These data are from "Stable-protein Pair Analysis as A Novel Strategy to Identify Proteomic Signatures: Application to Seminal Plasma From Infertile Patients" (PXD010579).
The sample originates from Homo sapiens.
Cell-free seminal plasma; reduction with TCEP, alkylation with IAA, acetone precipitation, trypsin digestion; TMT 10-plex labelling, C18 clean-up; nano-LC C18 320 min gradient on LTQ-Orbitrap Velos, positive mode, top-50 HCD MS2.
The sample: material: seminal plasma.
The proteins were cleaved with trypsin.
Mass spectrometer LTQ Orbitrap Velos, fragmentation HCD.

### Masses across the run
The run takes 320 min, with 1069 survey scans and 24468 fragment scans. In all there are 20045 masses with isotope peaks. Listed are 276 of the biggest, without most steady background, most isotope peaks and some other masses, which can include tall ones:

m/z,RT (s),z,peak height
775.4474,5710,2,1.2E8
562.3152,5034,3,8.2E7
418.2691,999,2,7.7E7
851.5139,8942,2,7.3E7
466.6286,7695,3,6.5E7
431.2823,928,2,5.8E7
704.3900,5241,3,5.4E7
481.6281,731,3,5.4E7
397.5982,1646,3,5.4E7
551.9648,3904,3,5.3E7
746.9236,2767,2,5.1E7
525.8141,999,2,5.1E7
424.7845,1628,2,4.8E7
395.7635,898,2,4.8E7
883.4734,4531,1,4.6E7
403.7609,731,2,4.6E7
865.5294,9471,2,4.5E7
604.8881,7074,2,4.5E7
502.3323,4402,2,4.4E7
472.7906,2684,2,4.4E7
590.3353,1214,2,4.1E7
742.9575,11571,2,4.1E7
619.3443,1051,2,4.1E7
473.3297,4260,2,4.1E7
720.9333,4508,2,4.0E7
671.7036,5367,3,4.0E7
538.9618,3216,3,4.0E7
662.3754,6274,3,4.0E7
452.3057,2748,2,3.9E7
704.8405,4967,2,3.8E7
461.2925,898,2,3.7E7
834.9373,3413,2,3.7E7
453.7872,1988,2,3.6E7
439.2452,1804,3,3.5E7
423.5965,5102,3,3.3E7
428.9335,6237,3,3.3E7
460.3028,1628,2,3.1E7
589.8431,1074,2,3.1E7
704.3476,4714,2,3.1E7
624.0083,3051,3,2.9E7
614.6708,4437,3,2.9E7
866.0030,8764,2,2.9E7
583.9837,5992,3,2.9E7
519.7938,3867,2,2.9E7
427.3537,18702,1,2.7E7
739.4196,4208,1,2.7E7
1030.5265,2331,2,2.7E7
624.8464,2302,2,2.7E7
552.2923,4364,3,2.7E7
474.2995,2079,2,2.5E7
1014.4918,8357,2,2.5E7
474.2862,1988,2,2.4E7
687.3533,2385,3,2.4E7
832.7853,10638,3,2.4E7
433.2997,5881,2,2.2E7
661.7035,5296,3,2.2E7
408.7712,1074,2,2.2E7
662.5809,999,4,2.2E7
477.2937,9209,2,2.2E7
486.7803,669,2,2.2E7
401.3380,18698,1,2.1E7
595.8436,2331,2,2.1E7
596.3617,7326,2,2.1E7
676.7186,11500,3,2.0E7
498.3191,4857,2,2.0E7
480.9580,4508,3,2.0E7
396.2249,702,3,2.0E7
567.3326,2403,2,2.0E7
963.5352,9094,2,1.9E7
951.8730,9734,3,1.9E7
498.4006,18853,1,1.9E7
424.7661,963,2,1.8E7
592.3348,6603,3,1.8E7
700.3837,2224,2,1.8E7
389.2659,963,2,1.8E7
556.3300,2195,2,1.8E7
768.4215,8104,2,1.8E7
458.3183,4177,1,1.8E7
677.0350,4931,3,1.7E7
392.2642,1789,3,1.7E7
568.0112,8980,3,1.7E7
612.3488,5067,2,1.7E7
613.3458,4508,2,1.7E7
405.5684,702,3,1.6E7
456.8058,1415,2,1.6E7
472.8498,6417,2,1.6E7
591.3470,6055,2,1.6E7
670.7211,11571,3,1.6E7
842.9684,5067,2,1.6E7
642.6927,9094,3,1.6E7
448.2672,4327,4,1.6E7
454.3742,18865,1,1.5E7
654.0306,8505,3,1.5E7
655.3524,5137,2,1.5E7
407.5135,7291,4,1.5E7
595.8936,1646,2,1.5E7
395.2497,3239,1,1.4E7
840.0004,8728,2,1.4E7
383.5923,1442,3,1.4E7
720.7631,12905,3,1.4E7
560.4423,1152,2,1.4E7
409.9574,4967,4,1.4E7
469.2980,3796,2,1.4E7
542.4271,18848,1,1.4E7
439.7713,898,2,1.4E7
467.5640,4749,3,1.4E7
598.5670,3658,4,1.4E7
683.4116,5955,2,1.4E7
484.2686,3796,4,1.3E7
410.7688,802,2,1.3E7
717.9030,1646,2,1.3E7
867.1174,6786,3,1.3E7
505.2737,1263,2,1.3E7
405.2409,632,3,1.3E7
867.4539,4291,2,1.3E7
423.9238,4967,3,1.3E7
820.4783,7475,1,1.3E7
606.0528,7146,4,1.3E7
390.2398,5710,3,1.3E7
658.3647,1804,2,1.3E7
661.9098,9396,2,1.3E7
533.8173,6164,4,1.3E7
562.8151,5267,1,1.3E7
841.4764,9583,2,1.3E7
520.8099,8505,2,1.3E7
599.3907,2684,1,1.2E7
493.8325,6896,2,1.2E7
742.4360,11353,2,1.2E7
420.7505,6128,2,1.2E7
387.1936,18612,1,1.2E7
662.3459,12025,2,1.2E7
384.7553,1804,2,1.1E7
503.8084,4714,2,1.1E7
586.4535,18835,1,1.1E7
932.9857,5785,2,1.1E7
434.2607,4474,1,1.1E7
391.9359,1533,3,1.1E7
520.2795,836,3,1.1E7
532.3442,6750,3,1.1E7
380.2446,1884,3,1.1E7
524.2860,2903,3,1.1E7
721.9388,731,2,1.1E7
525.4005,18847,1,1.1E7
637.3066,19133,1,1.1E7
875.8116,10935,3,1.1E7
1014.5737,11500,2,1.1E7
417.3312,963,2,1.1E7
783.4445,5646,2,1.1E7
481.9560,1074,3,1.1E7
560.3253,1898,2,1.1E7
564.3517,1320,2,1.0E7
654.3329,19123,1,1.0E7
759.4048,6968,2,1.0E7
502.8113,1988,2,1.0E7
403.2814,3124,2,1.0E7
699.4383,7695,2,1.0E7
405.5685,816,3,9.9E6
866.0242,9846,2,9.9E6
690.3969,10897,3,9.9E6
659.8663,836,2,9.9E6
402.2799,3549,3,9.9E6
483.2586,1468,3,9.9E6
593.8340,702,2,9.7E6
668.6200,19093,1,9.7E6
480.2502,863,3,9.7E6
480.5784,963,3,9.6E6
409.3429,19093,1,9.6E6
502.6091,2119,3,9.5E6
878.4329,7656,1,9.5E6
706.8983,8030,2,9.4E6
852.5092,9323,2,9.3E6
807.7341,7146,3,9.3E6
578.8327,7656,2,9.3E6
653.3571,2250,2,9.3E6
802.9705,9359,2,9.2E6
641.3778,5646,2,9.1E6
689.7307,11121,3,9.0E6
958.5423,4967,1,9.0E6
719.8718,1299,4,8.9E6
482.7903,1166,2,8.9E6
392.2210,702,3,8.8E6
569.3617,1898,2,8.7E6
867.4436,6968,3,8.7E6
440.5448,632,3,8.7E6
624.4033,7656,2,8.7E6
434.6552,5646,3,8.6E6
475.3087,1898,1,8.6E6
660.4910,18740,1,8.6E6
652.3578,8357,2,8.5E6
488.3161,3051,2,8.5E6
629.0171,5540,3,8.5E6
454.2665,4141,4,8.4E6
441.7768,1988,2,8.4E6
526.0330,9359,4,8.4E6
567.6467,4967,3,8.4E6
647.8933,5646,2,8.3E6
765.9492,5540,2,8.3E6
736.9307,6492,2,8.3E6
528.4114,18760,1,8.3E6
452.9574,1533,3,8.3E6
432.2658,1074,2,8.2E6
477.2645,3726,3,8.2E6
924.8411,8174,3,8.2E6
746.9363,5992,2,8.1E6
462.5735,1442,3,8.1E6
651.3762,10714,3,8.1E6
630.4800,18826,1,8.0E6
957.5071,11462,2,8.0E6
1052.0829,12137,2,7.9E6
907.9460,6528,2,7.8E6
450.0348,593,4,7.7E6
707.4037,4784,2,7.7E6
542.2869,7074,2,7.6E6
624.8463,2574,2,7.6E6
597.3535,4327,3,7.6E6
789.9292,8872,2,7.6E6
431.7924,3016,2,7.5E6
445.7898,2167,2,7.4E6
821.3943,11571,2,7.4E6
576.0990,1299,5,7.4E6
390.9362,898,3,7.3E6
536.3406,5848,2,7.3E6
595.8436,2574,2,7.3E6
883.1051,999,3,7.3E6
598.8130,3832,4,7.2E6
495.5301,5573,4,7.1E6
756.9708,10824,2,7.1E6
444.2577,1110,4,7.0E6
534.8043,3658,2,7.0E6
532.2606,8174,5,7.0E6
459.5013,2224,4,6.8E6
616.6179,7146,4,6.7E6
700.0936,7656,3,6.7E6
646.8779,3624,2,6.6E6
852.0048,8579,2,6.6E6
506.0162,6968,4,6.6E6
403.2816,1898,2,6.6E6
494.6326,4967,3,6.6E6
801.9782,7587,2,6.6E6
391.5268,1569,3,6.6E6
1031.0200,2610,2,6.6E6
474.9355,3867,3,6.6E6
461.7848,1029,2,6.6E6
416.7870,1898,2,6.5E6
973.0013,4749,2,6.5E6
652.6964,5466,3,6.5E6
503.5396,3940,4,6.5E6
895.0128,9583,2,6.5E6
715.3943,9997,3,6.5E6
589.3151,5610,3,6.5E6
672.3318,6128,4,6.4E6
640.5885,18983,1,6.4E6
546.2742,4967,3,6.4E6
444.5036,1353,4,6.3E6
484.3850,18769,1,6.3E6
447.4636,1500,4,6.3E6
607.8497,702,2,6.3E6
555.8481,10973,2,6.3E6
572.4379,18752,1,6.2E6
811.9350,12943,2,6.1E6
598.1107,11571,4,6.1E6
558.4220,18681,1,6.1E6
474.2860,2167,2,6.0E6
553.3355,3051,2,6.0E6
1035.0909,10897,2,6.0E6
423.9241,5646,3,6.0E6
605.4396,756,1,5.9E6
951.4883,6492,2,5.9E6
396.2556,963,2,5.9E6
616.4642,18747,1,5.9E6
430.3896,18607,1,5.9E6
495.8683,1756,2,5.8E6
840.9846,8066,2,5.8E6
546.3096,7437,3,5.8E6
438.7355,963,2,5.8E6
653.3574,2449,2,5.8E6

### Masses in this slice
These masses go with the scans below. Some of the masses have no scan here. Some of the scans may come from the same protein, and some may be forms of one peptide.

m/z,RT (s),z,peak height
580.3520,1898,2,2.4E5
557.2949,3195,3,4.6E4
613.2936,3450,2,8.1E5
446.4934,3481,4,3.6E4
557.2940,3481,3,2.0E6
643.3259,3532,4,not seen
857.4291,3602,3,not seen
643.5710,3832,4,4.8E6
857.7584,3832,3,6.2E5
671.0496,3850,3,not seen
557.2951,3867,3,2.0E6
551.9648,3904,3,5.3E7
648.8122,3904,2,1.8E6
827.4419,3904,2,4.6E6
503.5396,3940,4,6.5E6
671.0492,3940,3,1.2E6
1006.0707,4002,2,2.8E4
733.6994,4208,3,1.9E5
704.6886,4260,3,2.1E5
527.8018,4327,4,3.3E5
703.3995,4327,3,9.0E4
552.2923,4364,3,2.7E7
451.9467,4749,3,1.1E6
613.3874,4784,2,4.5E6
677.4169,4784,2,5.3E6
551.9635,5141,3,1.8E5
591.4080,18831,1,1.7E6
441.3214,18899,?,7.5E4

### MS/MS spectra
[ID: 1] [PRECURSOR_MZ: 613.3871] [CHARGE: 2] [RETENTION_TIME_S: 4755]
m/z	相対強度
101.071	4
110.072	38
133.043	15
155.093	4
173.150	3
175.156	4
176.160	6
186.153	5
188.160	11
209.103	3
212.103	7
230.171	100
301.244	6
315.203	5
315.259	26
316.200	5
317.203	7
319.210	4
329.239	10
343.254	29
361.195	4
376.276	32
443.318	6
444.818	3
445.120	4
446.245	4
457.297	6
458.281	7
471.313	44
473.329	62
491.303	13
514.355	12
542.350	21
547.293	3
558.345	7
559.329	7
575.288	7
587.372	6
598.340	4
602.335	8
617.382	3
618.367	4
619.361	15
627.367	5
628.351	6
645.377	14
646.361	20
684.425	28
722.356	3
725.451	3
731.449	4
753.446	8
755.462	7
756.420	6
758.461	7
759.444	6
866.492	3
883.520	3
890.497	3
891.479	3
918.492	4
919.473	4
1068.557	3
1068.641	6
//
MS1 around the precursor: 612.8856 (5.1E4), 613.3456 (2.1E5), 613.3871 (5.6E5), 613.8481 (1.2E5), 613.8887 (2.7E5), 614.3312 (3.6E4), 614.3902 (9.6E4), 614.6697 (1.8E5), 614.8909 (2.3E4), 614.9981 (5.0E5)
Peak annotations:
Q immonium 101.071
intact tag 230.171
a1 315.259
b1 343.254
y1 376.276
a2 443.318
b2 471.313
y2 473.329
a3 514.355
b3 542.350
y3 587.372
y4 684.425
a5 725.451
b5 753.446
y5 755.462
y6-NH3 866.492
y6 883.520
Leading candidate: [TMT6plex]-IQAPNPK[TMT6plex], 99%
From: Semenogelin-1 (SEMG1, P04279)

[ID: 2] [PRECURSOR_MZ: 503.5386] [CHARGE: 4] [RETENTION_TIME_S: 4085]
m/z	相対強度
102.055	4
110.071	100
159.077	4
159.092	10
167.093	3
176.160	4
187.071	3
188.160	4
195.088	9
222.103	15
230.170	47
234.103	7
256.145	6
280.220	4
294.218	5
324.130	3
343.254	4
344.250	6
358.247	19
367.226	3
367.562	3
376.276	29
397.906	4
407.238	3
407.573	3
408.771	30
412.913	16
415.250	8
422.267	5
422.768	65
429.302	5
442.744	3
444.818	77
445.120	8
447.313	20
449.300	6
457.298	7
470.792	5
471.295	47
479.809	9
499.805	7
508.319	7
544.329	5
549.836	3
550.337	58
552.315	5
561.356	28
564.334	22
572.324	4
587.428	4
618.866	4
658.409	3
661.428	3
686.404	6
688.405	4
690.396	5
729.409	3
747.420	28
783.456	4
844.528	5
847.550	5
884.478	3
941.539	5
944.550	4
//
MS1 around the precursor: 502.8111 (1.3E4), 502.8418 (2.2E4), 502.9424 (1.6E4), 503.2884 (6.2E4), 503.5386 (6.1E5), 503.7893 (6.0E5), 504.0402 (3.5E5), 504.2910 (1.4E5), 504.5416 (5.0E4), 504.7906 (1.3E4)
Peak annotations:
E immonium 102.055
H immonium 110.071
GE-CO internal 159.077
W immonium 159.092
HG-CO internal 167.093
GE internal 187.071
HG internal 195.088
intact tag 230.170
b1 2+ 294.218
HGE internal 324.130
b2 2+ 358.247
y1 376.276
b3 2+ 422.768
y2-H2O 429.302
y6 2+ 442.744
y2 447.313
b4 2+ 471.295
y3-NH3 544.329
y3 561.356
b5 2+ 564.334
b1 587.428
y4 690.396
y5-H2O 729.409
y5 747.420
b3 844.528
y6 884.478
Leading candidate: [TMT6plex]-K[TMT6plex]QEPWHGENAK[TMT6plex], 99%
From: Semenogelin-1 (SEMG1, P04279)

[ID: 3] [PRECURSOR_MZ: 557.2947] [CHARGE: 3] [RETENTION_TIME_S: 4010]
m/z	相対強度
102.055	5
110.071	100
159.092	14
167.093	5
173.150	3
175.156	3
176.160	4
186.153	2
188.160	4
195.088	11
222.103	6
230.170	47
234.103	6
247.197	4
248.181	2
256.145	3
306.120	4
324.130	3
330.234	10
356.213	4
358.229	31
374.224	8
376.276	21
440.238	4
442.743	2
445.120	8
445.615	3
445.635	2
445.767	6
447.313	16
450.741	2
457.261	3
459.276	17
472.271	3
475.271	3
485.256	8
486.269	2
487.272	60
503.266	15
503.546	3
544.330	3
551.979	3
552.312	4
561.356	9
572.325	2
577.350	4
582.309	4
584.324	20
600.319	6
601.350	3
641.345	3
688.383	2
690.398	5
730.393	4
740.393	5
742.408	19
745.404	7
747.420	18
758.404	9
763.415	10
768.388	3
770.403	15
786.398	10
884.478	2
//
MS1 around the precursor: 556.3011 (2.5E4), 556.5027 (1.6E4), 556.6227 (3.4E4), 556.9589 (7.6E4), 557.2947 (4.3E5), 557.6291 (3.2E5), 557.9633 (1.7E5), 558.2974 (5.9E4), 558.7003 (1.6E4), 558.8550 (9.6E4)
Peak annotations:
E immonium 102.055
H immonium 110.071
W immonium 159.092
HG-CO internal 167.093
HG internal 195.088
intact tag 230.170
HGE-H2O internal 306.120
HGE internal 324.130
a1 330.234
b1 358.229
y1 376.276
y6 2+ 442.743
y2 447.313
a2 459.276
b2 487.272
y3-NH3 544.330
y3 561.356
b3 584.324
y4 690.398
y5-NH3 730.393
y5 747.420
a4 758.404
b4-H2O 768.388
b4 786.398
y6 884.478
Leading candidate: [TMT6plex]-QEPW[Oxidation]HGENAK[TMT6plex], 50%; [TMT6plex]-QEP[Oxidation]WHGENAK[TMT6plex], 20%
Positional isomers that this scan does not fully resolve.
From: Semenogelin-1 (SEMG1, P04279), if the peptide is right

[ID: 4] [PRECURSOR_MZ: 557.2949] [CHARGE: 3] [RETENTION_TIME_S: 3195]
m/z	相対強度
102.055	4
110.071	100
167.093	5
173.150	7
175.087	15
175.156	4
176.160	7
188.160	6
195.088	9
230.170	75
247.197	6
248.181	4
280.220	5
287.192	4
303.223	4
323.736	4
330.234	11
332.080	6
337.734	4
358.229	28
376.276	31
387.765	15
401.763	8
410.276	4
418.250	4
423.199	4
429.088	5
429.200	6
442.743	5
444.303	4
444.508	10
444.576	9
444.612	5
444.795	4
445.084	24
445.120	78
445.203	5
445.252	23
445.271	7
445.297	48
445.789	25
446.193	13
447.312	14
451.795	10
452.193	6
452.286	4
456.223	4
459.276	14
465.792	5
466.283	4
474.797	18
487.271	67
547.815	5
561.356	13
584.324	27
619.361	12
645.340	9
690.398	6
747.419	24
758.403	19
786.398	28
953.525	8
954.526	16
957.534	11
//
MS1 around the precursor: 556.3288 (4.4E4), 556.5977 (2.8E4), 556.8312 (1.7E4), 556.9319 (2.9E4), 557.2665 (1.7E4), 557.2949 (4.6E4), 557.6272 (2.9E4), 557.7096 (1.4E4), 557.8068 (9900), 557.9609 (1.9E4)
Relative to scan 2, this peptide measures about 341.26 Da lighter. Shared peaks include that scan's y1, y2, y3, y4, y5 and y6 2+.
Peak annotations:
E immonium 102.055
H immonium 110.071
intact tag 230.170
a1 330.234
b1 358.229
y1 376.276
y6 2+ 442.743
y2 447.312
a2 459.276
b2 487.271
y3 561.356
b3 584.324
y4 690.398
y5 747.419
a4 758.403
b4 786.398
Leading candidate: [TMT6plex]-QEPW[Oxidation]HGENAK[TMT6plex], 75%
From: Semenogelin-1 (SEMG1, P04279), if the peptide is right

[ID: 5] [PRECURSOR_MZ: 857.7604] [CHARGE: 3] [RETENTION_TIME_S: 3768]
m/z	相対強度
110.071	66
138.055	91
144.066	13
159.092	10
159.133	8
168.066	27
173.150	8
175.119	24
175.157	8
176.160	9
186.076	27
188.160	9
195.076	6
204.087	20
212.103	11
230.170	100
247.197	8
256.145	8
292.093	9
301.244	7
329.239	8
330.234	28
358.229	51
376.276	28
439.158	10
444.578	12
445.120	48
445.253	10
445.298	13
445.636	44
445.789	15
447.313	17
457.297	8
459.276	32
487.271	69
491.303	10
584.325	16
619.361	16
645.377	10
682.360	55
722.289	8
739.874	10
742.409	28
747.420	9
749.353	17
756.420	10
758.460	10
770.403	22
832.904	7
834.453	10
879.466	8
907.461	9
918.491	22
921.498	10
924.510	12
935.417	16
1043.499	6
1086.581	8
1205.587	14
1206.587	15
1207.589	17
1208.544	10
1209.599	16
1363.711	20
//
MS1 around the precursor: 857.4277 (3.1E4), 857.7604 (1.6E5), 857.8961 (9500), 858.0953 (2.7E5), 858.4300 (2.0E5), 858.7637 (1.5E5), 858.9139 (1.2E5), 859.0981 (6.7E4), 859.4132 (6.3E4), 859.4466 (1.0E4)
Peak annotations:
H immonium 110.071
W immonium 159.092
y1 175.119
intact tag 230.170
a1 330.234
b1 358.229
HGEN[Deamidated] internal 439.158
a2 459.276
b2 487.271
b3 584.325
y11 2+ 682.360
PWHGEN[Deamidated] internal 722.289
y12 2+ 739.874
a4 742.409
y7 749.353
b4 770.403
y14 2+ 832.904
a5 879.466
b5 907.461
y9 935.417
b8 1208.544
y11 1363.711
Leading candidate: [TMT6plex]-QEPWHGEN[Deamidated]AK[TMT6plex]GESGQSTNR, 99%
From: Semenogelin-1 (SEMG1, P04279)

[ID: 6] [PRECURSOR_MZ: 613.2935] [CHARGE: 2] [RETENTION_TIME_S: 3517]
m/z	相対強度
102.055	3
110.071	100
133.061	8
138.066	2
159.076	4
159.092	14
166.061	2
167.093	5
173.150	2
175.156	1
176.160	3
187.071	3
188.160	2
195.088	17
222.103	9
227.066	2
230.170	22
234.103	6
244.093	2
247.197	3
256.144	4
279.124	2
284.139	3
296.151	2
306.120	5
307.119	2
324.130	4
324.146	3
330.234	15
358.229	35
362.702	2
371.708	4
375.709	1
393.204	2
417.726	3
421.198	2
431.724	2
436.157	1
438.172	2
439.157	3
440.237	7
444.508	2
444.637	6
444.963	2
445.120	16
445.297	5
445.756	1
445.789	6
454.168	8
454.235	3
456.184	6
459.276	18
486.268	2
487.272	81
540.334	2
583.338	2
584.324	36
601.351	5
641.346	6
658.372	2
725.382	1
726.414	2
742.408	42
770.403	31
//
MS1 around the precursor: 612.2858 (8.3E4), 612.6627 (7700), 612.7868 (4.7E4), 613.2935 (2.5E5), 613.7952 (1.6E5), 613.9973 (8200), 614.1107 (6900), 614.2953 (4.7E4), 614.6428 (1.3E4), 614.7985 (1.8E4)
Against scan 5, this peptide measures about 1345.69 Da lighter. The peaks in common include scan 5's b1, b2, b3 and b4.
Peak annotations:
E immonium 102.055
H immonium 110.071
y1 133.061
GE-CO internal 159.076
W immonium 159.092
HG-CO internal 167.093
GE internal 187.071
HG internal 195.088
intact tag 230.170
y2-H2O 244.093
PW-CO internal 256.144
PW internal 284.139
WH-CO internal 296.151
HGE-H2O internal 306.120
HGE internal 324.130
WH internal 324.146
a1 330.234
b1 358.229
PWH internal 421.198
y4-H2O 438.172
y4-NH3 439.157
b5 2+ 454.235
y4 456.184
a2 459.276
b2 487.272
b3 584.324
a4 742.408
b4 770.403
Leading candidate: [TMT6plex]-QEPWHGEN, 95%
From: Semenogelin-1 (SEMG1, P04279)

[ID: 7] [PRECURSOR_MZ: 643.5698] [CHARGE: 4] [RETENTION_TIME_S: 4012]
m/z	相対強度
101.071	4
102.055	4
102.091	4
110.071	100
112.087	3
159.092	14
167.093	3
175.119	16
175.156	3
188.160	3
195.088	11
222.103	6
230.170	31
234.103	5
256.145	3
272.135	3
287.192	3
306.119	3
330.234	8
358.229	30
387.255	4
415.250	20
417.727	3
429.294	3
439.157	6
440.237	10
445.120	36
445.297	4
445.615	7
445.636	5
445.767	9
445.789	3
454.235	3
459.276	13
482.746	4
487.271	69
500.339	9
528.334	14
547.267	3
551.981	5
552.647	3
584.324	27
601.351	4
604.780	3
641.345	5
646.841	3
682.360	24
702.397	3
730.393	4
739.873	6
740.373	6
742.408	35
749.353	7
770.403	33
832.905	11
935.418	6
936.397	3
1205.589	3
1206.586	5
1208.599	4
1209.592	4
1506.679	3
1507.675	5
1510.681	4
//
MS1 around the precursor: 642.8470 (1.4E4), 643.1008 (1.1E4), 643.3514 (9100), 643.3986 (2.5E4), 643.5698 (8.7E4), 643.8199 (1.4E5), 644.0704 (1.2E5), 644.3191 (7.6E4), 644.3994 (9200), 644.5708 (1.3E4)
The same neutral mass as scan 5, at another charge, but 4 min later. Shared peaks include scan 5's b3, b4, y1, y7, y9, y11 2+, y12 2+ and y14 2+.
Peak annotations:
Q immonium 101.071
E immonium 102.055
H immonium 110.071
R-NH3 immonium 112.087
W immonium 159.092
HG-CO internal 167.093
y1 175.119
HG internal 195.088
intact tag 230.170
y2-NH3 272.135
a1 330.234
b1 358.229
HGEN[Deamidated] internal 439.157
b5 2+ 454.235
a2 459.276
b6 2+ 482.746
b2 487.271
b7 2+ 547.267
b3 584.324
N[Deamidated]AK[TMT6plex]G internal 601.351
b8 2+ 604.780
y10 2+ 646.841
y11 2+ 682.360
y12 2+ 739.873
y12 2+ M+1 740.373
a4 742.408
y7 749.353
b4 770.403
y14 2+ 832.905
y9 935.418
Leading candidate: [TMT6plex]-QEPWHGEN[Deamidated]AK[TMT6plex]GESGQSTNR, 99%
From: Semenogelin-1 (SEMG1, P04279)

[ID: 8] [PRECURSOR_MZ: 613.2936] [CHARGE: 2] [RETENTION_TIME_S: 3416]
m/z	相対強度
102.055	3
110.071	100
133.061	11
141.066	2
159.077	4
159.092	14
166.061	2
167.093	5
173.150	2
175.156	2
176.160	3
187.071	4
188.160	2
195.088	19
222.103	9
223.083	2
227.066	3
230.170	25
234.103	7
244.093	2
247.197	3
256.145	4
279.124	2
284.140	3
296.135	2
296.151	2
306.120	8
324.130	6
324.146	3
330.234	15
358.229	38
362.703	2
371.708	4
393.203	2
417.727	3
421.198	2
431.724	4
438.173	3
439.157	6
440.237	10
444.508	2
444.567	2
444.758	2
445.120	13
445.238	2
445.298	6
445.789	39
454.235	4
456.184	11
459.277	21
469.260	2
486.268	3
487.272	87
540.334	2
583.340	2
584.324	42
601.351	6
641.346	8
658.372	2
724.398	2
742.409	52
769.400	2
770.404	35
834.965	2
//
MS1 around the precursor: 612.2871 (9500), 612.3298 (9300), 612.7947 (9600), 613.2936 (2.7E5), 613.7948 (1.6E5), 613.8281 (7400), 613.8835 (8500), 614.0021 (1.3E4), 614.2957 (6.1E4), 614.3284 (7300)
Same precursor as scan 6, but 2 min earlier. The peaks in common include scan 6's b1, b2, b3, b4, b5 2+, y1 and y4.
Peak annotations:
E immonium 102.055
H immonium 110.071
y1 133.061
GE-CO internal 159.077
W immonium 159.092
HG-CO internal 167.093
GE internal 187.071
HG internal 195.088
intact tag 230.170
y2-H2O 244.093
PW-CO internal 256.145
PW internal 284.140
WH-CO internal 296.151
HGE-H2O internal 306.120
HGE internal 324.130
WH internal 324.146
a1 330.234
b1 358.229
PWH internal 421.198
y4-H2O 438.173
y4-NH3 439.157
b5 2+ 454.235
y4 456.184
a2 459.277
b2-H2O 469.260
b2 487.272
b3 584.324
a4 742.409
b4 770.404
Leading candidate: [TMT6plex]-QEPWHGEN, 95%
From: Semenogelin-1 (SEMG1, P04279)

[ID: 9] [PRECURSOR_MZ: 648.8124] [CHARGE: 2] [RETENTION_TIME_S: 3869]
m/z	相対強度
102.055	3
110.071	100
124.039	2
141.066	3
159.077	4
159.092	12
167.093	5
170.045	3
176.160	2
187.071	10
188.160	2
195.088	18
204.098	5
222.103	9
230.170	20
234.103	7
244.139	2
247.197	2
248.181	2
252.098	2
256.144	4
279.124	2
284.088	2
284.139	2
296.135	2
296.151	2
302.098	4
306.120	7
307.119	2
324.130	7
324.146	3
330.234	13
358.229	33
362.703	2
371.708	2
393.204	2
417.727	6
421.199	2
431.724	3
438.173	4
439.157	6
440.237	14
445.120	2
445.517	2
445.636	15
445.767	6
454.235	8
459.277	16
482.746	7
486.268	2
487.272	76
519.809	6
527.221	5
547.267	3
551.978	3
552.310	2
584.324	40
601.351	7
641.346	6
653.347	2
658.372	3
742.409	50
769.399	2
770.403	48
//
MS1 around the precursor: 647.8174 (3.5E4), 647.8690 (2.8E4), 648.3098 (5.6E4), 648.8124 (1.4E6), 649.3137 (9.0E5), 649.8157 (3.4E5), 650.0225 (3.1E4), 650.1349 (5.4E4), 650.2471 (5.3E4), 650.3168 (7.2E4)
Compared with scan 8, the neutral mass is about 71.04 Da heavier. Recurring here: scan 8's b1, b2, b3, b4 and b5 2+. Shifted by that mass: scan 8's y1 to 204.098 (y2 here), y4 to 527.221 (y5 here).
Peak annotations:
E immonium 102.055
H immonium 110.071
W immonium 159.092
HG-CO internal 167.093
y2-NH3 187.071
HG internal 195.088
y2 204.098
intact tag 230.170
PW-CO internal 256.144
PW internal 284.139
WH-CO internal 296.151
HGE-H2O internal 306.120
HGE internal 324.130
WH internal 324.146
a1 330.234
b1 358.229
PWH internal 421.199
HGEN internal 438.173
b5 2+ 454.235
a2 459.277
b6 2+ 482.746
b2 487.272
y5 527.221
b7 2+ 547.267
b3 584.324
a4 742.409
b4 770.403
Leading candidate: [TMT6plex]-QEPWHGENA, 98%
From: Semenogelin-1 (SEMG1, P04279)

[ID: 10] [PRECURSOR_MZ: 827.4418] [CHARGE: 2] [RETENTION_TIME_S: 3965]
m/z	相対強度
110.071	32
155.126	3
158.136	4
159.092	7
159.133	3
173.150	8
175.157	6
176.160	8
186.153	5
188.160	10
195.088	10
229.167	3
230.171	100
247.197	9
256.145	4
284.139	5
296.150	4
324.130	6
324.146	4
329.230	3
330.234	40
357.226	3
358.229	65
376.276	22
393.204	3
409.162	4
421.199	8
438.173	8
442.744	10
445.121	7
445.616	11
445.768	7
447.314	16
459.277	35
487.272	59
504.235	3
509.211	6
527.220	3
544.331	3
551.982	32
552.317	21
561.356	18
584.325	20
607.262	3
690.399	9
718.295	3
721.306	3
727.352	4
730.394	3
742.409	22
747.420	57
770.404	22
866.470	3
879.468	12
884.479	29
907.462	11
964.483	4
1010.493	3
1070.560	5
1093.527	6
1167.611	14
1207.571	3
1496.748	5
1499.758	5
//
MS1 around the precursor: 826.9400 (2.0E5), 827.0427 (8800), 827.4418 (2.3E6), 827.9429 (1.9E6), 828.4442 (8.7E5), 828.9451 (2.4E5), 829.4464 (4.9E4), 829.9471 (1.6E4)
Compared with scan 2, the neutral mass is about 357.26 Da lighter. Shared peaks include that scan's y1, y2, y3, y4, y5, y6 and y6 2+. Shifted by that mass: scan 2's b3 to 487.272 (b2 here).
Peak annotations:
H immonium 110.071
W immonium 159.092
HG internal 195.088
intact tag 230.171
PW-CO internal 256.145
PW internal 284.139
WH-CO internal 296.150
HGE internal 324.130
WH internal 324.146
a1 330.234
b1 358.229
y1 376.276
PWH internal 421.199
HGEN internal 438.173
y6 2+ 442.744
y2 447.314
a2 459.277
b2 487.272
y3-NH3 544.331
y3 561.356
b3 584.325
PWHGE internal 607.262
y4 690.399
PWHGEN internal 721.306
y5-NH3 730.394
a4 742.409
y5 747.420
b4 770.404
y6-H2O 866.470
a5 879.468
y6 884.479
b5 907.462
b6 964.483
y7 1070.560
b7 1093.527
y8 1167.611
b8 1207.571
Leading candidate: [TMT6plex]-QEPWHGENAK[TMT6plex], 99%
From: Semenogelin-1 (SEMG1, P04279)

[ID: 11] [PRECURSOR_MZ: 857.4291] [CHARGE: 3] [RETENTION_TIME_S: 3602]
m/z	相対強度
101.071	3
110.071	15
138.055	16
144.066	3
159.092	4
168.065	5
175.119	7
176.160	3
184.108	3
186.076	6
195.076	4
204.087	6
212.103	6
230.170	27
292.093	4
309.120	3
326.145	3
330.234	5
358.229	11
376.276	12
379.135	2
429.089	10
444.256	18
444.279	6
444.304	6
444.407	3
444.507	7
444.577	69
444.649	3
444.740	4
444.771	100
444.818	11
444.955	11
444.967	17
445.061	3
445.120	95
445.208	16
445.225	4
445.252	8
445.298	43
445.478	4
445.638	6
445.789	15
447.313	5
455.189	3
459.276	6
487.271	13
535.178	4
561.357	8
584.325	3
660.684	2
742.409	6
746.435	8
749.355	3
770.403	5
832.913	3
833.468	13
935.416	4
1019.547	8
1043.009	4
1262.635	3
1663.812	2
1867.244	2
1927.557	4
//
Against scan 7, this peptide measures about 0.98 Da lighter. The peaks in common include scan 7's b1, b2, b3, b4, y1, y7 and y9.
Peak annotations:
Q immonium 101.071
H immonium 110.071
W immonium 159.092
y1 175.119
intact tag 230.170
a1 330.234
b1 358.229
b5-H2O 2+ 445.225
a2 459.276
b2 487.271
b3 584.325
a4 742.409
y7 749.355
b4 770.403
y9 935.416
y14 1663.812
Leading candidate: [TMT6plex]-QEPWHGENAK[TMT6plex]GESGQSTNR, 90%
From: Semenogelin-1 (SEMG1, P04279)

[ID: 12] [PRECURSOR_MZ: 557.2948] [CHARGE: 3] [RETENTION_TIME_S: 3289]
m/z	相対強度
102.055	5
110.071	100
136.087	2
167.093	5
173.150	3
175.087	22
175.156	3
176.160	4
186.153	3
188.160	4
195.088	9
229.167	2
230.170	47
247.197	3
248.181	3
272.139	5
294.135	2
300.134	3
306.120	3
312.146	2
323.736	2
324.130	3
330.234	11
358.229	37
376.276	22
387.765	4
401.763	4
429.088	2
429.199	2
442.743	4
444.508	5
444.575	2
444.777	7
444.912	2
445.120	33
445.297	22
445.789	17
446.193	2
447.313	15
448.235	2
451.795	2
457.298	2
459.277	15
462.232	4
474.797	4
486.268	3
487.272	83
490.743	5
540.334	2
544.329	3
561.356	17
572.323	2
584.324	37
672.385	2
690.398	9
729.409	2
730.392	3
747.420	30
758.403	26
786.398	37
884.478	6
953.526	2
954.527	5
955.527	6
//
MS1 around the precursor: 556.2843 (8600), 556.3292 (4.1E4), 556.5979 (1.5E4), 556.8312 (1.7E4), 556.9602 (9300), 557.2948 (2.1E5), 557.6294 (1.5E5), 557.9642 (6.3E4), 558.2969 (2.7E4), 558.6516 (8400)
Compared with scan 10, this peptide measures about 15.99 Da heavier. The peaks in common include scan 10's b3, y1, y2, y3, y4, y5, y6 and y6 2+. Shifted by that mass: scan 10's b4 to 786.398.
Peak annotations:
E immonium 102.055
H immonium 110.071
HG-CO internal 167.093
HG internal 195.088
intact tag 230.170
PW[Oxidation]-CO internal 272.139
PW[Oxidation] internal 300.134
HGE-H2O internal 306.120
HGE internal 324.130
a1 330.234
b1 358.229
y1 376.276
y6 2+ 442.743
y2 447.313
a2 459.277
b5 2+ 462.232
b2 487.272
b6 2+ 490.743
y3-NH3 544.329
y3 561.356
b3 584.324
y4-H2O 672.385
y4 690.398
y5-H2O 729.409
y5-NH3 730.392
y5 747.420
a4 758.403
b4 786.398
y6 884.478
Leading candidate: [TMT6plex]-QEPW[Oxidation]HGENAK[TMT6plex], 75%
From: Semenogelin-1 (SEMG1, P04279), if the peptide is right

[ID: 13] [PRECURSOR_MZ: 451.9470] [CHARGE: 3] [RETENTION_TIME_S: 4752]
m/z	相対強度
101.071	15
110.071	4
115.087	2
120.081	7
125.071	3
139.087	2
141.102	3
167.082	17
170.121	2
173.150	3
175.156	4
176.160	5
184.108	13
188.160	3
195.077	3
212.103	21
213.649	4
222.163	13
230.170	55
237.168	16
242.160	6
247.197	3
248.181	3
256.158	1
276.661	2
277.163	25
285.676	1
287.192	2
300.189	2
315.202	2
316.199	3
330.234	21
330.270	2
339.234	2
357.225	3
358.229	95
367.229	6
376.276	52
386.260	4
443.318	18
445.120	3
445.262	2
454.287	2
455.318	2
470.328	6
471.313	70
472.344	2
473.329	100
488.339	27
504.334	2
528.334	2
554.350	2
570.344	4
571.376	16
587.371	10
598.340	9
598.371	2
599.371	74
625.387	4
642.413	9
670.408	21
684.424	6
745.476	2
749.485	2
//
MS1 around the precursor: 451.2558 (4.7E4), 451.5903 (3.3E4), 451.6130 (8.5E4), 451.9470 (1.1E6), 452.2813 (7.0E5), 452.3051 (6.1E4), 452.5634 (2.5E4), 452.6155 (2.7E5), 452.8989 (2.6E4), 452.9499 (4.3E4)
Relative to scan 1, the neutral mass is about 128.06 Da heavier. Recurring here: scan 1's y1, y2, y3 and y4. Moved by the same mass: that scan's b1 to 471.313 (b2 here), b2 to 599.371 (b3 here), b3 to 670.408 (b4 here).
Peak annotations:
Q immonium 101.071
PN-CO internal 184.108
PN internal 212.103
intact tag 230.170
y2 2+ 237.168
y3-NH3 2+ 285.676
a1 330.234
b1 358.229
y1 376.276
a2 443.318
b2-NH3 454.287
y2-H2O 455.318
b2 471.313
y2 473.329
y3-NH3 570.344
a3 571.376
y3 587.371
b3 599.371
a4 642.413
b4 670.408
y4 684.424
Leading candidate: [TMT6plex]-QIQAPNPK[TMT6plex], 99%
From: Semenogelin-1 (SEMG1, P04279)

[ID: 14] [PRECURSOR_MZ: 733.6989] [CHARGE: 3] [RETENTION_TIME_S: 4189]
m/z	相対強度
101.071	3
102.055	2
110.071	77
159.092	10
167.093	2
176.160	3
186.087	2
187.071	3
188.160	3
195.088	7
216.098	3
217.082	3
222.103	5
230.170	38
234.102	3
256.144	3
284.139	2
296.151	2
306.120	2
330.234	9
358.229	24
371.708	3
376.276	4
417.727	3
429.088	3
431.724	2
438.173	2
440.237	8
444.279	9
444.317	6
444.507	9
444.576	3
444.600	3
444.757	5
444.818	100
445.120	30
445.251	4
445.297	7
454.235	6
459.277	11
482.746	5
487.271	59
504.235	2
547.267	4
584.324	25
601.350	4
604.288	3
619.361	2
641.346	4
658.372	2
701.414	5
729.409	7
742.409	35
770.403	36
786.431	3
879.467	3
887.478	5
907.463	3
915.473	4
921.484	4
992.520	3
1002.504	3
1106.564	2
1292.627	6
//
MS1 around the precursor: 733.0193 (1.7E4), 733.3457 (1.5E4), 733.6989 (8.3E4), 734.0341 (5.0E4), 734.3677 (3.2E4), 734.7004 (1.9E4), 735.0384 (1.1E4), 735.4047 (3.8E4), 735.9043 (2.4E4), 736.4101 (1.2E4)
Relative to scan 11, the neutral mass is about 371.19 Da lighter. The peaks in common include that scan's b1, b2, b3 and b4. Moved by the same mass: that scan's y14 to 1292.627 (y11 here).
Peak annotations:
Q immonium 101.071
E immonium 102.055
H immonium 110.071
W immonium 159.092
HG-CO internal 167.093
NA internal 186.087
GE internal 187.071
HG internal 195.088
y2-H2O 216.098
y2-NH3 217.082
intact tag 230.170
PW-CO internal 256.144
PW internal 284.139
a1 330.234
b1 358.229
HGEN internal 438.173
b5 2+ 454.235
a2 459.277
b6 2+ 482.746
b2 487.271
b7 2+ 547.267
b3 584.324
b8 2+ 604.288
a4 742.409
b4 770.403
a5 879.467
b5 907.463
y7 921.484
y8 992.520
y9 1106.564
y11 1292.627
Leading candidate: [TMT6plex]-QEPWHGENAK[TMT6plex]GESGQS, 99%
From: Semenogelin-1 (SEMG1, P04279)

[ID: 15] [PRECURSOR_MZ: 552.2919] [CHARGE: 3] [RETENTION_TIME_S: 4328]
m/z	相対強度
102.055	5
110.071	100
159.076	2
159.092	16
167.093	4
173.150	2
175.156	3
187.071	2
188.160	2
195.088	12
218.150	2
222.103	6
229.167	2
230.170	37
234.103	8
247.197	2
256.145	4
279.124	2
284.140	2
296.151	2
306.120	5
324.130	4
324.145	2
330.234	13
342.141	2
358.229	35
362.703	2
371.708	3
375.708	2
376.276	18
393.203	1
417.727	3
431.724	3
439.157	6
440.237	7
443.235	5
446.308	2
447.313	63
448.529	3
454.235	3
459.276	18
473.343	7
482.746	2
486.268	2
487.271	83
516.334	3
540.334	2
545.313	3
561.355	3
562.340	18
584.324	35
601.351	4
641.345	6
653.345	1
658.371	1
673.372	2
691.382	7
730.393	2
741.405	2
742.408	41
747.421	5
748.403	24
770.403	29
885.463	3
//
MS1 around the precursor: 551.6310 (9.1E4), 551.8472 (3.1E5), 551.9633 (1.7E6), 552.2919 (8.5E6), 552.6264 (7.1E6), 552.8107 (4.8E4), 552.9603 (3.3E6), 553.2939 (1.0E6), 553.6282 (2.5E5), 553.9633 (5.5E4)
Relative to scan 10, this peptide measures about 0.98 Da heavier. Recurring here: scan 10's b1, b2, b3, b4, y1 and y2. Shifted by that mass, divided by the ion's charge: scan 10's y3 to 562.340, y4 to 691.382, y5 to 748.403, y6 to 885.463, y6 2+ to 443.235.
Peak annotations:
E immonium 102.055
H immonium 110.071
GE-CO internal 159.076
W immonium 159.092
HG-CO internal 167.093
GE internal 187.071
HG internal 195.088
intact tag 230.170
PW-CO internal 256.145
PW internal 284.140
WH-CO internal 296.151
HGE-H2O internal 306.120
HGE internal 324.130
WH internal 324.145
a1 330.234
b1 358.229
y1 376.276
HGEN[Deamidated] internal 439.157
y6 2+ 443.235
y2 447.313
b5 2+ 454.235
a2 459.276
b6 2+ 482.746
b2 487.271
y3-NH3 545.313
y3 562.340
b3 584.324
y4-H2O 673.372
y4 691.382
y5-H2O 730.393
a4 742.408
y5 748.403
b4 770.403
y6 885.463
Leading candidate: [TMT6plex]-QEPWHGEN[Deamidated]AK[TMT6plex], 99%
From: Semenogelin-1 (SEMG1, P04279)

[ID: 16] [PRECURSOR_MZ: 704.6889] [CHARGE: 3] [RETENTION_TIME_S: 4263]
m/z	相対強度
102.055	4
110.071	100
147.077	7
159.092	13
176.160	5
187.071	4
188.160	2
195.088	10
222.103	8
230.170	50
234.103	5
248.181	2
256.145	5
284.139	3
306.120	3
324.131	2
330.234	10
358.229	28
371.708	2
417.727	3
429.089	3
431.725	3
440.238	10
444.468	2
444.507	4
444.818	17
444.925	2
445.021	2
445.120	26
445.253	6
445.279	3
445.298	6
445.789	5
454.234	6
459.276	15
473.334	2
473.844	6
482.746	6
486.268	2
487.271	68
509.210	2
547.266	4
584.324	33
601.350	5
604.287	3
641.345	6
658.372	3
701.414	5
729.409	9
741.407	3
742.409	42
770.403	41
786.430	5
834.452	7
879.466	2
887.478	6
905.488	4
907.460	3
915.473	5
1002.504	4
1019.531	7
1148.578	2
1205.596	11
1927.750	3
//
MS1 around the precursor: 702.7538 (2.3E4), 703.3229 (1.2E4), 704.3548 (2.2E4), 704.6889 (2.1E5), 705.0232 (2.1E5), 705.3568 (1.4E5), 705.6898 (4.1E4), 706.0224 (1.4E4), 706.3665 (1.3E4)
Relative to scan 14, the neutral mass is about 87.03 Da lighter. The peaks in common include that scan's b2, b3, b4, b5, b5 2+, b6 2+, b7 2+ and b8 2+. Moved by the same mass: that scan's y7 to 834.452 (y6 here), y8 to 905.488 (y7 here), y9 to 1019.531 (y8 here), y11 to 1205.596 (y10 here).
Peak annotations:
E immonium 102.055
H immonium 110.071
y1 147.077
W immonium 159.092
y2-NH3 187.071
HG internal 195.088
intact tag 230.170
PW-CO internal 256.145
PW internal 284.139
HGE-H2O internal 306.120
HGE internal 324.131
a1 330.234
b1 358.229
y6 2+ 417.727
b5 2+ 454.234
a2 459.276
b6 2+ 482.746
b2 487.271
b7 2+ 547.266
b3 584.324
b8 2+ 604.287
a4 742.409
b4 770.403
y6 834.452
a5 879.466
y7-H2O 887.478
y7 905.488
b5 907.460
y8-NH3 1002.504
y8 1019.531
y9 1148.578
y10 1205.596
Leading candidate: [TMT6plex]-QEPWHGENAK[TMT6plex]GESGQ, 99%
From: Semenogelin-1 (SEMG1, P04279)

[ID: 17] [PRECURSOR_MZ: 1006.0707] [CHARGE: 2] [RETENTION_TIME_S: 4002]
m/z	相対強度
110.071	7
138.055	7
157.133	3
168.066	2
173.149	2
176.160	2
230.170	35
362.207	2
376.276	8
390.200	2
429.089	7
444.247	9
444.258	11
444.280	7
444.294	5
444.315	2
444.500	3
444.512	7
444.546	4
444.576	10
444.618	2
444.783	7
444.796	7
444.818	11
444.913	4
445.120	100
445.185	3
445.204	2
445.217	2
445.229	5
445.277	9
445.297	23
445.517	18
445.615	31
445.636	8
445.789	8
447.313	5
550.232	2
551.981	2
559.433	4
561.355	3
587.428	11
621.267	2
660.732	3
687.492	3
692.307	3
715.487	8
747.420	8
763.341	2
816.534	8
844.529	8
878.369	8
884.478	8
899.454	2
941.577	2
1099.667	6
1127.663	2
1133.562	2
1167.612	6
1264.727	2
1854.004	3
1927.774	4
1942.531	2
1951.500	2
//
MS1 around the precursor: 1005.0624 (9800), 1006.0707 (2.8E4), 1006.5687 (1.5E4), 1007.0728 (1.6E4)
Same neutral mass as scan 2, in a different charge state. Recurring here: that scan's b1, b3, y1, y2, y3, y5 and y6.
Peak annotations:
H immonium 110.071
intact tag 230.170
y1 376.276
y2 447.313
a1 559.433
y3 561.355
b1 587.428
a2 687.492
b2 715.487
y5 747.420
a3 816.534
b3 844.529
y6 884.478
b4 941.577
a5 1099.667
b5 1127.663
y8 1167.612
b6 1264.727
Leading candidate: [TMT6plex]-K[TMT6plex]QEPWHGENAK[TMT6plex], 99%
From: Semenogelin-1 (SEMG1, P04279)

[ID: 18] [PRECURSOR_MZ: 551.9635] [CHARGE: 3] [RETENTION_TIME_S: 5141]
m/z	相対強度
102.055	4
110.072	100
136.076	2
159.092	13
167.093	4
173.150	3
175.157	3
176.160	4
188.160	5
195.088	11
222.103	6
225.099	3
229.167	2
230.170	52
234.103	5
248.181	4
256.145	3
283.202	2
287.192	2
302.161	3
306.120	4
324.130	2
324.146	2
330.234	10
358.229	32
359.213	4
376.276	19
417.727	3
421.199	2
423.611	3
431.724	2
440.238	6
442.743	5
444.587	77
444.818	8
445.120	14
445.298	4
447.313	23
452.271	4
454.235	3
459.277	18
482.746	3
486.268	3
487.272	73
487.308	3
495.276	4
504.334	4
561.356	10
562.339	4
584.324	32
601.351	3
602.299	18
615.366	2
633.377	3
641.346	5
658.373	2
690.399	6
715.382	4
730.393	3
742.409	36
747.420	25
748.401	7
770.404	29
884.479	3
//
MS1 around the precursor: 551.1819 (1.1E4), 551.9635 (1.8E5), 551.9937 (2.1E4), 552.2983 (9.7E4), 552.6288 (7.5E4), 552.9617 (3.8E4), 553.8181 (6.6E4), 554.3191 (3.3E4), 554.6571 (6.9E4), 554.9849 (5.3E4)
Same neutral mass as scan 10, at another charge, but 20 min later. The peaks in common include scan 10's b4, y1, y2, y3, y4, y5, y6 and y6 2+.
Peak annotations:
E immonium 102.055
H immonium 110.072
W immonium 159.092
HG-CO internal 167.093
HG internal 195.088
intact tag 230.170
HGE-H2O internal 306.120
HGE internal 324.130
WH internal 324.146
a1 330.234
b1 358.229
y1 376.276
PWH internal 421.199
y6 2+ 442.743
y2 447.313
b5 2+ 454.235
a2 459.277
b6 2+ 482.746
b2 487.272
y3 561.356
b3 584.324
y4 690.399
y5-NH3 730.393
a4 742.409
y5 747.420
b4 770.404
y6 884.479
Leading candidate: [TMT6plex]-QEPWHGENAK[TMT6plex], 99%
From: Semenogelin-1 (SEMG1, P04279)

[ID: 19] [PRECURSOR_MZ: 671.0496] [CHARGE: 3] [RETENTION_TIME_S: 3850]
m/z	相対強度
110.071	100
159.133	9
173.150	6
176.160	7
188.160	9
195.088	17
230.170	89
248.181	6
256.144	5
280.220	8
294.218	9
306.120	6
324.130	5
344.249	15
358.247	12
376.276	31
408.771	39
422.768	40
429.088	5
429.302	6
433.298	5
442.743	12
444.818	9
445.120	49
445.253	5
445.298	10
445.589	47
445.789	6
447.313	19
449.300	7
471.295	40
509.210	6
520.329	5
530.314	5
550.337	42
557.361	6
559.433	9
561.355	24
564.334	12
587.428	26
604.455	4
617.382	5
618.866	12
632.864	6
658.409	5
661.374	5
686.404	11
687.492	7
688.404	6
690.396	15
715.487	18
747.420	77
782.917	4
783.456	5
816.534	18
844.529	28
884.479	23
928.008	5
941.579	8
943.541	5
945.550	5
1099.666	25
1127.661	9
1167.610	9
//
The same neutral mass as scan 17, at another charge, but 3 min earlier. Shared peaks include scan 17's b4, b5, y1, y2, y3, y5, y6 and y8.
Peak annotations:
H immonium 110.071
HG internal 195.088
intact tag 230.170
b1 2+ 294.218
HGE-H2O internal 306.120
HGE internal 324.130
b2 2+ 358.247
y1 376.276
b3 2+ 422.768
y2-H2O 429.302
y6 2+ 442.743
y2 447.313
b4 2+ 471.295
a1 559.433
y3 561.355
b5 2+ 564.334
b1 587.428
b6 2+ 632.864
b7 2+ 661.374
a2 687.492
y4 690.396
b2 715.487
y5 747.420
b9 2+ 782.917
a3 816.534
b3 844.529
y6 884.479
b4 941.579
a5 1099.666
b5 1127.661
y8 1167.610
Leading candidate: [TMT6plex]-K[TMT6plex]QEPWHGENAK[TMT6plex], 99%
From: Semenogelin-1 (SEMG1, P04279)

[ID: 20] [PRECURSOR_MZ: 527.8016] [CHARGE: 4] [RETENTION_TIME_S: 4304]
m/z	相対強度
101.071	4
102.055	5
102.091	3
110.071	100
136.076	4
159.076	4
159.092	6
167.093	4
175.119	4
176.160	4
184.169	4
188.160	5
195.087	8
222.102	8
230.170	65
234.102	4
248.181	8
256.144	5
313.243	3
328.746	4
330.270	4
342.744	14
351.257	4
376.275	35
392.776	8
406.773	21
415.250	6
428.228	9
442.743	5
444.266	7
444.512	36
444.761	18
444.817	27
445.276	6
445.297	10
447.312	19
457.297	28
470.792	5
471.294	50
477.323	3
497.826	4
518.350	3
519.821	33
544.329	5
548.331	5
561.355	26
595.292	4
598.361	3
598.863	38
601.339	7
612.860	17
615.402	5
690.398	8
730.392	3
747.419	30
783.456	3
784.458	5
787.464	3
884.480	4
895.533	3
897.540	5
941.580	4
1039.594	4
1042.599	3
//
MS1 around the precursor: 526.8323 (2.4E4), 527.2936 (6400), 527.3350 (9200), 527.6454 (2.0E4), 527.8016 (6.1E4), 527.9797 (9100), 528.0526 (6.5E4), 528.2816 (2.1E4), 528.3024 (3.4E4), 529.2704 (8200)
Relative to scan 19, this peptide measures about 97.05 Da heavier. Shared peaks include scan 19's y1, y2, y3, y4, y5, y6 and y6 2+. Shifted by that mass, divided by the ion's charge: that scan's b1 2+ to 342.744 (b2 2+ here), b2 2+ to 406.773 (b3 2+ here), b3 to 941.580 (b4 here), b3 2+ to 471.294 (b4 2+ here), b4 2+ to 519.821 (b5 2+ here).
Peak annotations:
Q immonium 101.071
E immonium 102.055
H immonium 110.071
W immonium 159.092
HG-CO internal 167.093
HG internal 195.087
intact tag 230.170
b2 2+ 342.744
y1 376.275
b3 2+ 406.773
y6 2+ 442.743
y2 447.312
b4 2+ 471.294
b5 2+ 519.821
y3-NH3 544.329
y3 561.355
b6 2+ 612.860
y4 690.398
y5-NH3 730.392
y5 747.419
y6 884.480
b4 941.580
Leading candidate: [TMT6plex]-PK[TMT6plex]QEPWHGENAK[TMT6plex], 99%
From: Semenogelin-1 (SEMG1, P04279)

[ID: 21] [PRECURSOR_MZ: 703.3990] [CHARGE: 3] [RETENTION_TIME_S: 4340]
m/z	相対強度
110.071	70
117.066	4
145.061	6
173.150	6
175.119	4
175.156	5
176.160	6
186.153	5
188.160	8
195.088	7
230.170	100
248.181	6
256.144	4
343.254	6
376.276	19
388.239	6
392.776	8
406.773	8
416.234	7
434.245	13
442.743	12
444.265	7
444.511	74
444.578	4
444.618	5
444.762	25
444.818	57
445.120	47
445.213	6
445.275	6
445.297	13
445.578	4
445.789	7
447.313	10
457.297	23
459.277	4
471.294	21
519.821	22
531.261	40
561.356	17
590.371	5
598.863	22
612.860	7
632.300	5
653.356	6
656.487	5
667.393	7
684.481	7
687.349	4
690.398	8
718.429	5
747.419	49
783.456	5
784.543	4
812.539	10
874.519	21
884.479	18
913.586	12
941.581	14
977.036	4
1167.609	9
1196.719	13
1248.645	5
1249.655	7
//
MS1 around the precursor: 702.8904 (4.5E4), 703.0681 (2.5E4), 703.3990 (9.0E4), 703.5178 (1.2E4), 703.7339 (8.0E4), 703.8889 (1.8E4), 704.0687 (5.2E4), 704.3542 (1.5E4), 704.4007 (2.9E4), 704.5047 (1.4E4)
The same neutral mass as scan 20, in a different charge state. The peaks in common include that scan's b6 2+, y1, y2, y3, y4, y5, y6 and y6 2+.
Peak annotations:
H immonium 110.071
intact tag 230.170
y1 376.276
b3 2+ 406.773
y6 2+ 442.743
y2 447.313
b4 2+ 471.294
b5 2+ 519.821
y3 561.356
b6 2+ 612.860
a2 656.487
b2 684.481
y4 690.398
y5 747.419
a3 784.543
b3 812.539
y6 884.479
a4 913.586
b4 941.581
y8 1167.609
Leading candidate: [TMT6plex]-PK[TMT6plex]QEPWHGENAK[TMT6plex], 99%
From: Semenogelin-1 (SEMG1, P04279)

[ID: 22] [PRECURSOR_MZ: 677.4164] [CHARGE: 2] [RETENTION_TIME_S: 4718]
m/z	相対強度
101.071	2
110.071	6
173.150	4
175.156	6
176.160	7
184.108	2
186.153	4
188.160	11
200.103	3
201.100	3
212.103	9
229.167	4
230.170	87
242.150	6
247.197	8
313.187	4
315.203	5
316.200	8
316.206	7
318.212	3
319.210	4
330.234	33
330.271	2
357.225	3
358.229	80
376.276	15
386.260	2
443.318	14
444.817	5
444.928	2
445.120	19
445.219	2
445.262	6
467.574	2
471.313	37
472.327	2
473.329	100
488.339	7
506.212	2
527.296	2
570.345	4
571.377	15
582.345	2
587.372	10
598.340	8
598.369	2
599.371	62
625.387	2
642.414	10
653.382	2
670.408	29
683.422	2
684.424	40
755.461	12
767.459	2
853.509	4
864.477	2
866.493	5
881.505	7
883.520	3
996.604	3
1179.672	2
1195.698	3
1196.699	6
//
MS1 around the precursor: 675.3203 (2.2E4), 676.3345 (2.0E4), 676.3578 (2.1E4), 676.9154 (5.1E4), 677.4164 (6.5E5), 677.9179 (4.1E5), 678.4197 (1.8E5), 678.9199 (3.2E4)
Same neutral mass as scan 13, in a different charge state. Recurring here: that scan's b1, b2, b3, b4, y1, y2, y3 and y4.
Peak annotations:
Q immonium 101.071
PN-CO internal 184.108
QA internal 200.103
PN internal 212.103
intact tag 230.170
IQ internal 242.150
IQA internal 313.187
a1 330.234
b1 358.229
y1 376.276
a2 443.318
b2 471.313
y2 473.329
y3-NH3 570.345
a3 571.377
b3-NH3 582.345
y3 587.372
b3 599.371
a4 642.414
b4-NH3 653.382
b4 670.408
y4 684.424
y5 755.461
b5 767.459
a6 853.509
b6-NH3 864.477
y6-NH3 866.493
b6 881.505
y6 883.520
y7 996.604
Leading candidate: [TMT6plex]-QIQAPNPK[TMT6plex], 99%
From: Semenogelin-1 (SEMG1, P04279)

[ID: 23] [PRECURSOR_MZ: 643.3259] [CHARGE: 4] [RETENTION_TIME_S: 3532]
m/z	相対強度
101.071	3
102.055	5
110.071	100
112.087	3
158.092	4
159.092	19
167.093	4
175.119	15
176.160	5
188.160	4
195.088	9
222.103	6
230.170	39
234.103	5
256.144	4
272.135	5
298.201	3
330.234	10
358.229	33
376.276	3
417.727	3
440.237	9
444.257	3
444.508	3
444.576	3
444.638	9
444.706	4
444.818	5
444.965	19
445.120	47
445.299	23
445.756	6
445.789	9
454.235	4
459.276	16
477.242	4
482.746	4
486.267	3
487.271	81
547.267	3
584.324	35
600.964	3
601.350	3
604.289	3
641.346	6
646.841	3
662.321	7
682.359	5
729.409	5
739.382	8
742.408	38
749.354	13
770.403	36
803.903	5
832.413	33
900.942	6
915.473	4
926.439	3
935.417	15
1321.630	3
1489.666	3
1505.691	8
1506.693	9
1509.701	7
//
Same neutral mass as scan 11, at another charge. Recurring here: scan 11's b1, b2, b3, b4, y1, y7 and y9.
Peak annotations:
Q immonium 101.071
E immonium 102.055
H immonium 110.071
R-NH3 immonium 112.087
y1-NH3 158.092
W immonium 159.092
HG-CO internal 167.093
y1 175.119
HG internal 195.088
intact tag 230.170
y2-NH3 272.135
a1 330.234
b1 358.229
b5 2+ 454.235
a2 459.276
y4 477.242
b6 2+ 482.746
b2 487.271
b7 2+ 547.267
b3 584.324
y15 3+ 600.964
b8 2+ 604.289
y10 2+ 646.841
y6 662.321
y11 2+ 682.359
y12 2+ 739.382
a4 742.408
y7 749.354
b4 770.403
y13 2+ 803.903
y14 2+ 832.413
y15 2+ 900.942
y9 935.417
Leading candidate: [TMT6plex]-QEPWHGENAK[TMT6plex]GESGQSTNR, 99%
From: Semenogelin-1 (SEMG1, P04279)

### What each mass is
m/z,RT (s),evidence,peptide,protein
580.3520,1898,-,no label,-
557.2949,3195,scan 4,[TMT6plex]-QEPW[Oxidation]HGENAK[TMT6plex] (uncertain),"SEMG1, if the peptide is right"
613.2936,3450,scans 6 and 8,[TMT6plex]-QEPWHGEN,SEMG1
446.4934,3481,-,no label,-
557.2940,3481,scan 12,[TMT6plex]-QEPW[Oxidation]HGENAK[TMT6plex] (uncertain),"SEMG1, if the peptide is right"
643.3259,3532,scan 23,[TMT6plex]-QEPWHGENAK[TMT6plex]GESGQSTNR,SEMG1
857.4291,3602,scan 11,[TMT6plex]-QEPWHGENAK[TMT6plex]GESGQSTNR,SEMG1
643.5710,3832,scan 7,[TMT6plex]-QEPWHGEN[Deamidated]AK[TMT6plex]GESGQSTNR,SEMG1
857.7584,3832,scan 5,[TMT6plex]-QEPWHGEN[Deamidated]AK[TMT6plex]GESGQSTNR,SEMG1
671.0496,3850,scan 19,[TMT6plex]-K[TMT6plex]QEPWHGENAK[TMT6plex],SEMG1
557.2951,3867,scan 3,[TMT6plex]-QEPW[Oxidation]HGENAK[TMT6plex] (only a guess),"SEMG1, if the peptide is right"
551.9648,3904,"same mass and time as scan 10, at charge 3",[TMT6plex]-QEPWHGENAK[TMT6plex],SEMG1
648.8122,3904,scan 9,[TMT6plex]-QEPWHGENA,SEMG1
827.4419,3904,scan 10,[TMT6plex]-QEPWHGENAK[TMT6plex],SEMG1
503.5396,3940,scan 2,[TMT6plex]-K[TMT6plex]QEPWHGENAK[TMT6plex],SEMG1
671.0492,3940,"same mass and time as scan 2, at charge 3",[TMT6plex]-K[TMT6plex]QEPWHGENAK[TMT6plex],SEMG1
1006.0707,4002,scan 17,[TMT6plex]-K[TMT6plex]QEPWHGENAK[TMT6plex],SEMG1
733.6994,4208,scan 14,[TMT6plex]-QEPWHGENAK[TMT6plex]GESGQS,SEMG1
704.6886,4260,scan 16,[TMT6plex]-QEPWHGENAK[TMT6plex]GESGQ,SEMG1
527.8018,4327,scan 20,[TMT6plex]-PK[TMT6plex]QEPWHGENAK[TMT6plex],SEMG1
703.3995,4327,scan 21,[TMT6plex]-PK[TMT6plex]QEPWHGENAK[TMT6plex],SEMG1
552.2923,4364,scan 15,[TMT6plex]-QEPWHGEN[Deamidated]AK[TMT6plex],SEMG1
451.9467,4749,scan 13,[TMT6plex]-QIQAPNPK[TMT6plex],SEMG1
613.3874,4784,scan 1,[TMT6plex]-IQAPNPK[TMT6plex],SEMG1
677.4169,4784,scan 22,[TMT6plex]-QIQAPNPK[TMT6plex],SEMG1
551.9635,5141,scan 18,[TMT6plex]-QEPWHGENAK[TMT6plex],SEMG1
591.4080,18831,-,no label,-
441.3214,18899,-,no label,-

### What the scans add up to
- Scans 1, 2, 5, 6, 7, 8, 9, 10, 11, 13, 14, 15, 16, 17, 18, 19, 20, 21, 22 and 23: 10 peptides of Semenogelin-1 (SEMG1, P04279). These scans cover residues 387-413 of its 462 residues. Scans 3, 4 and 12 may belong here too.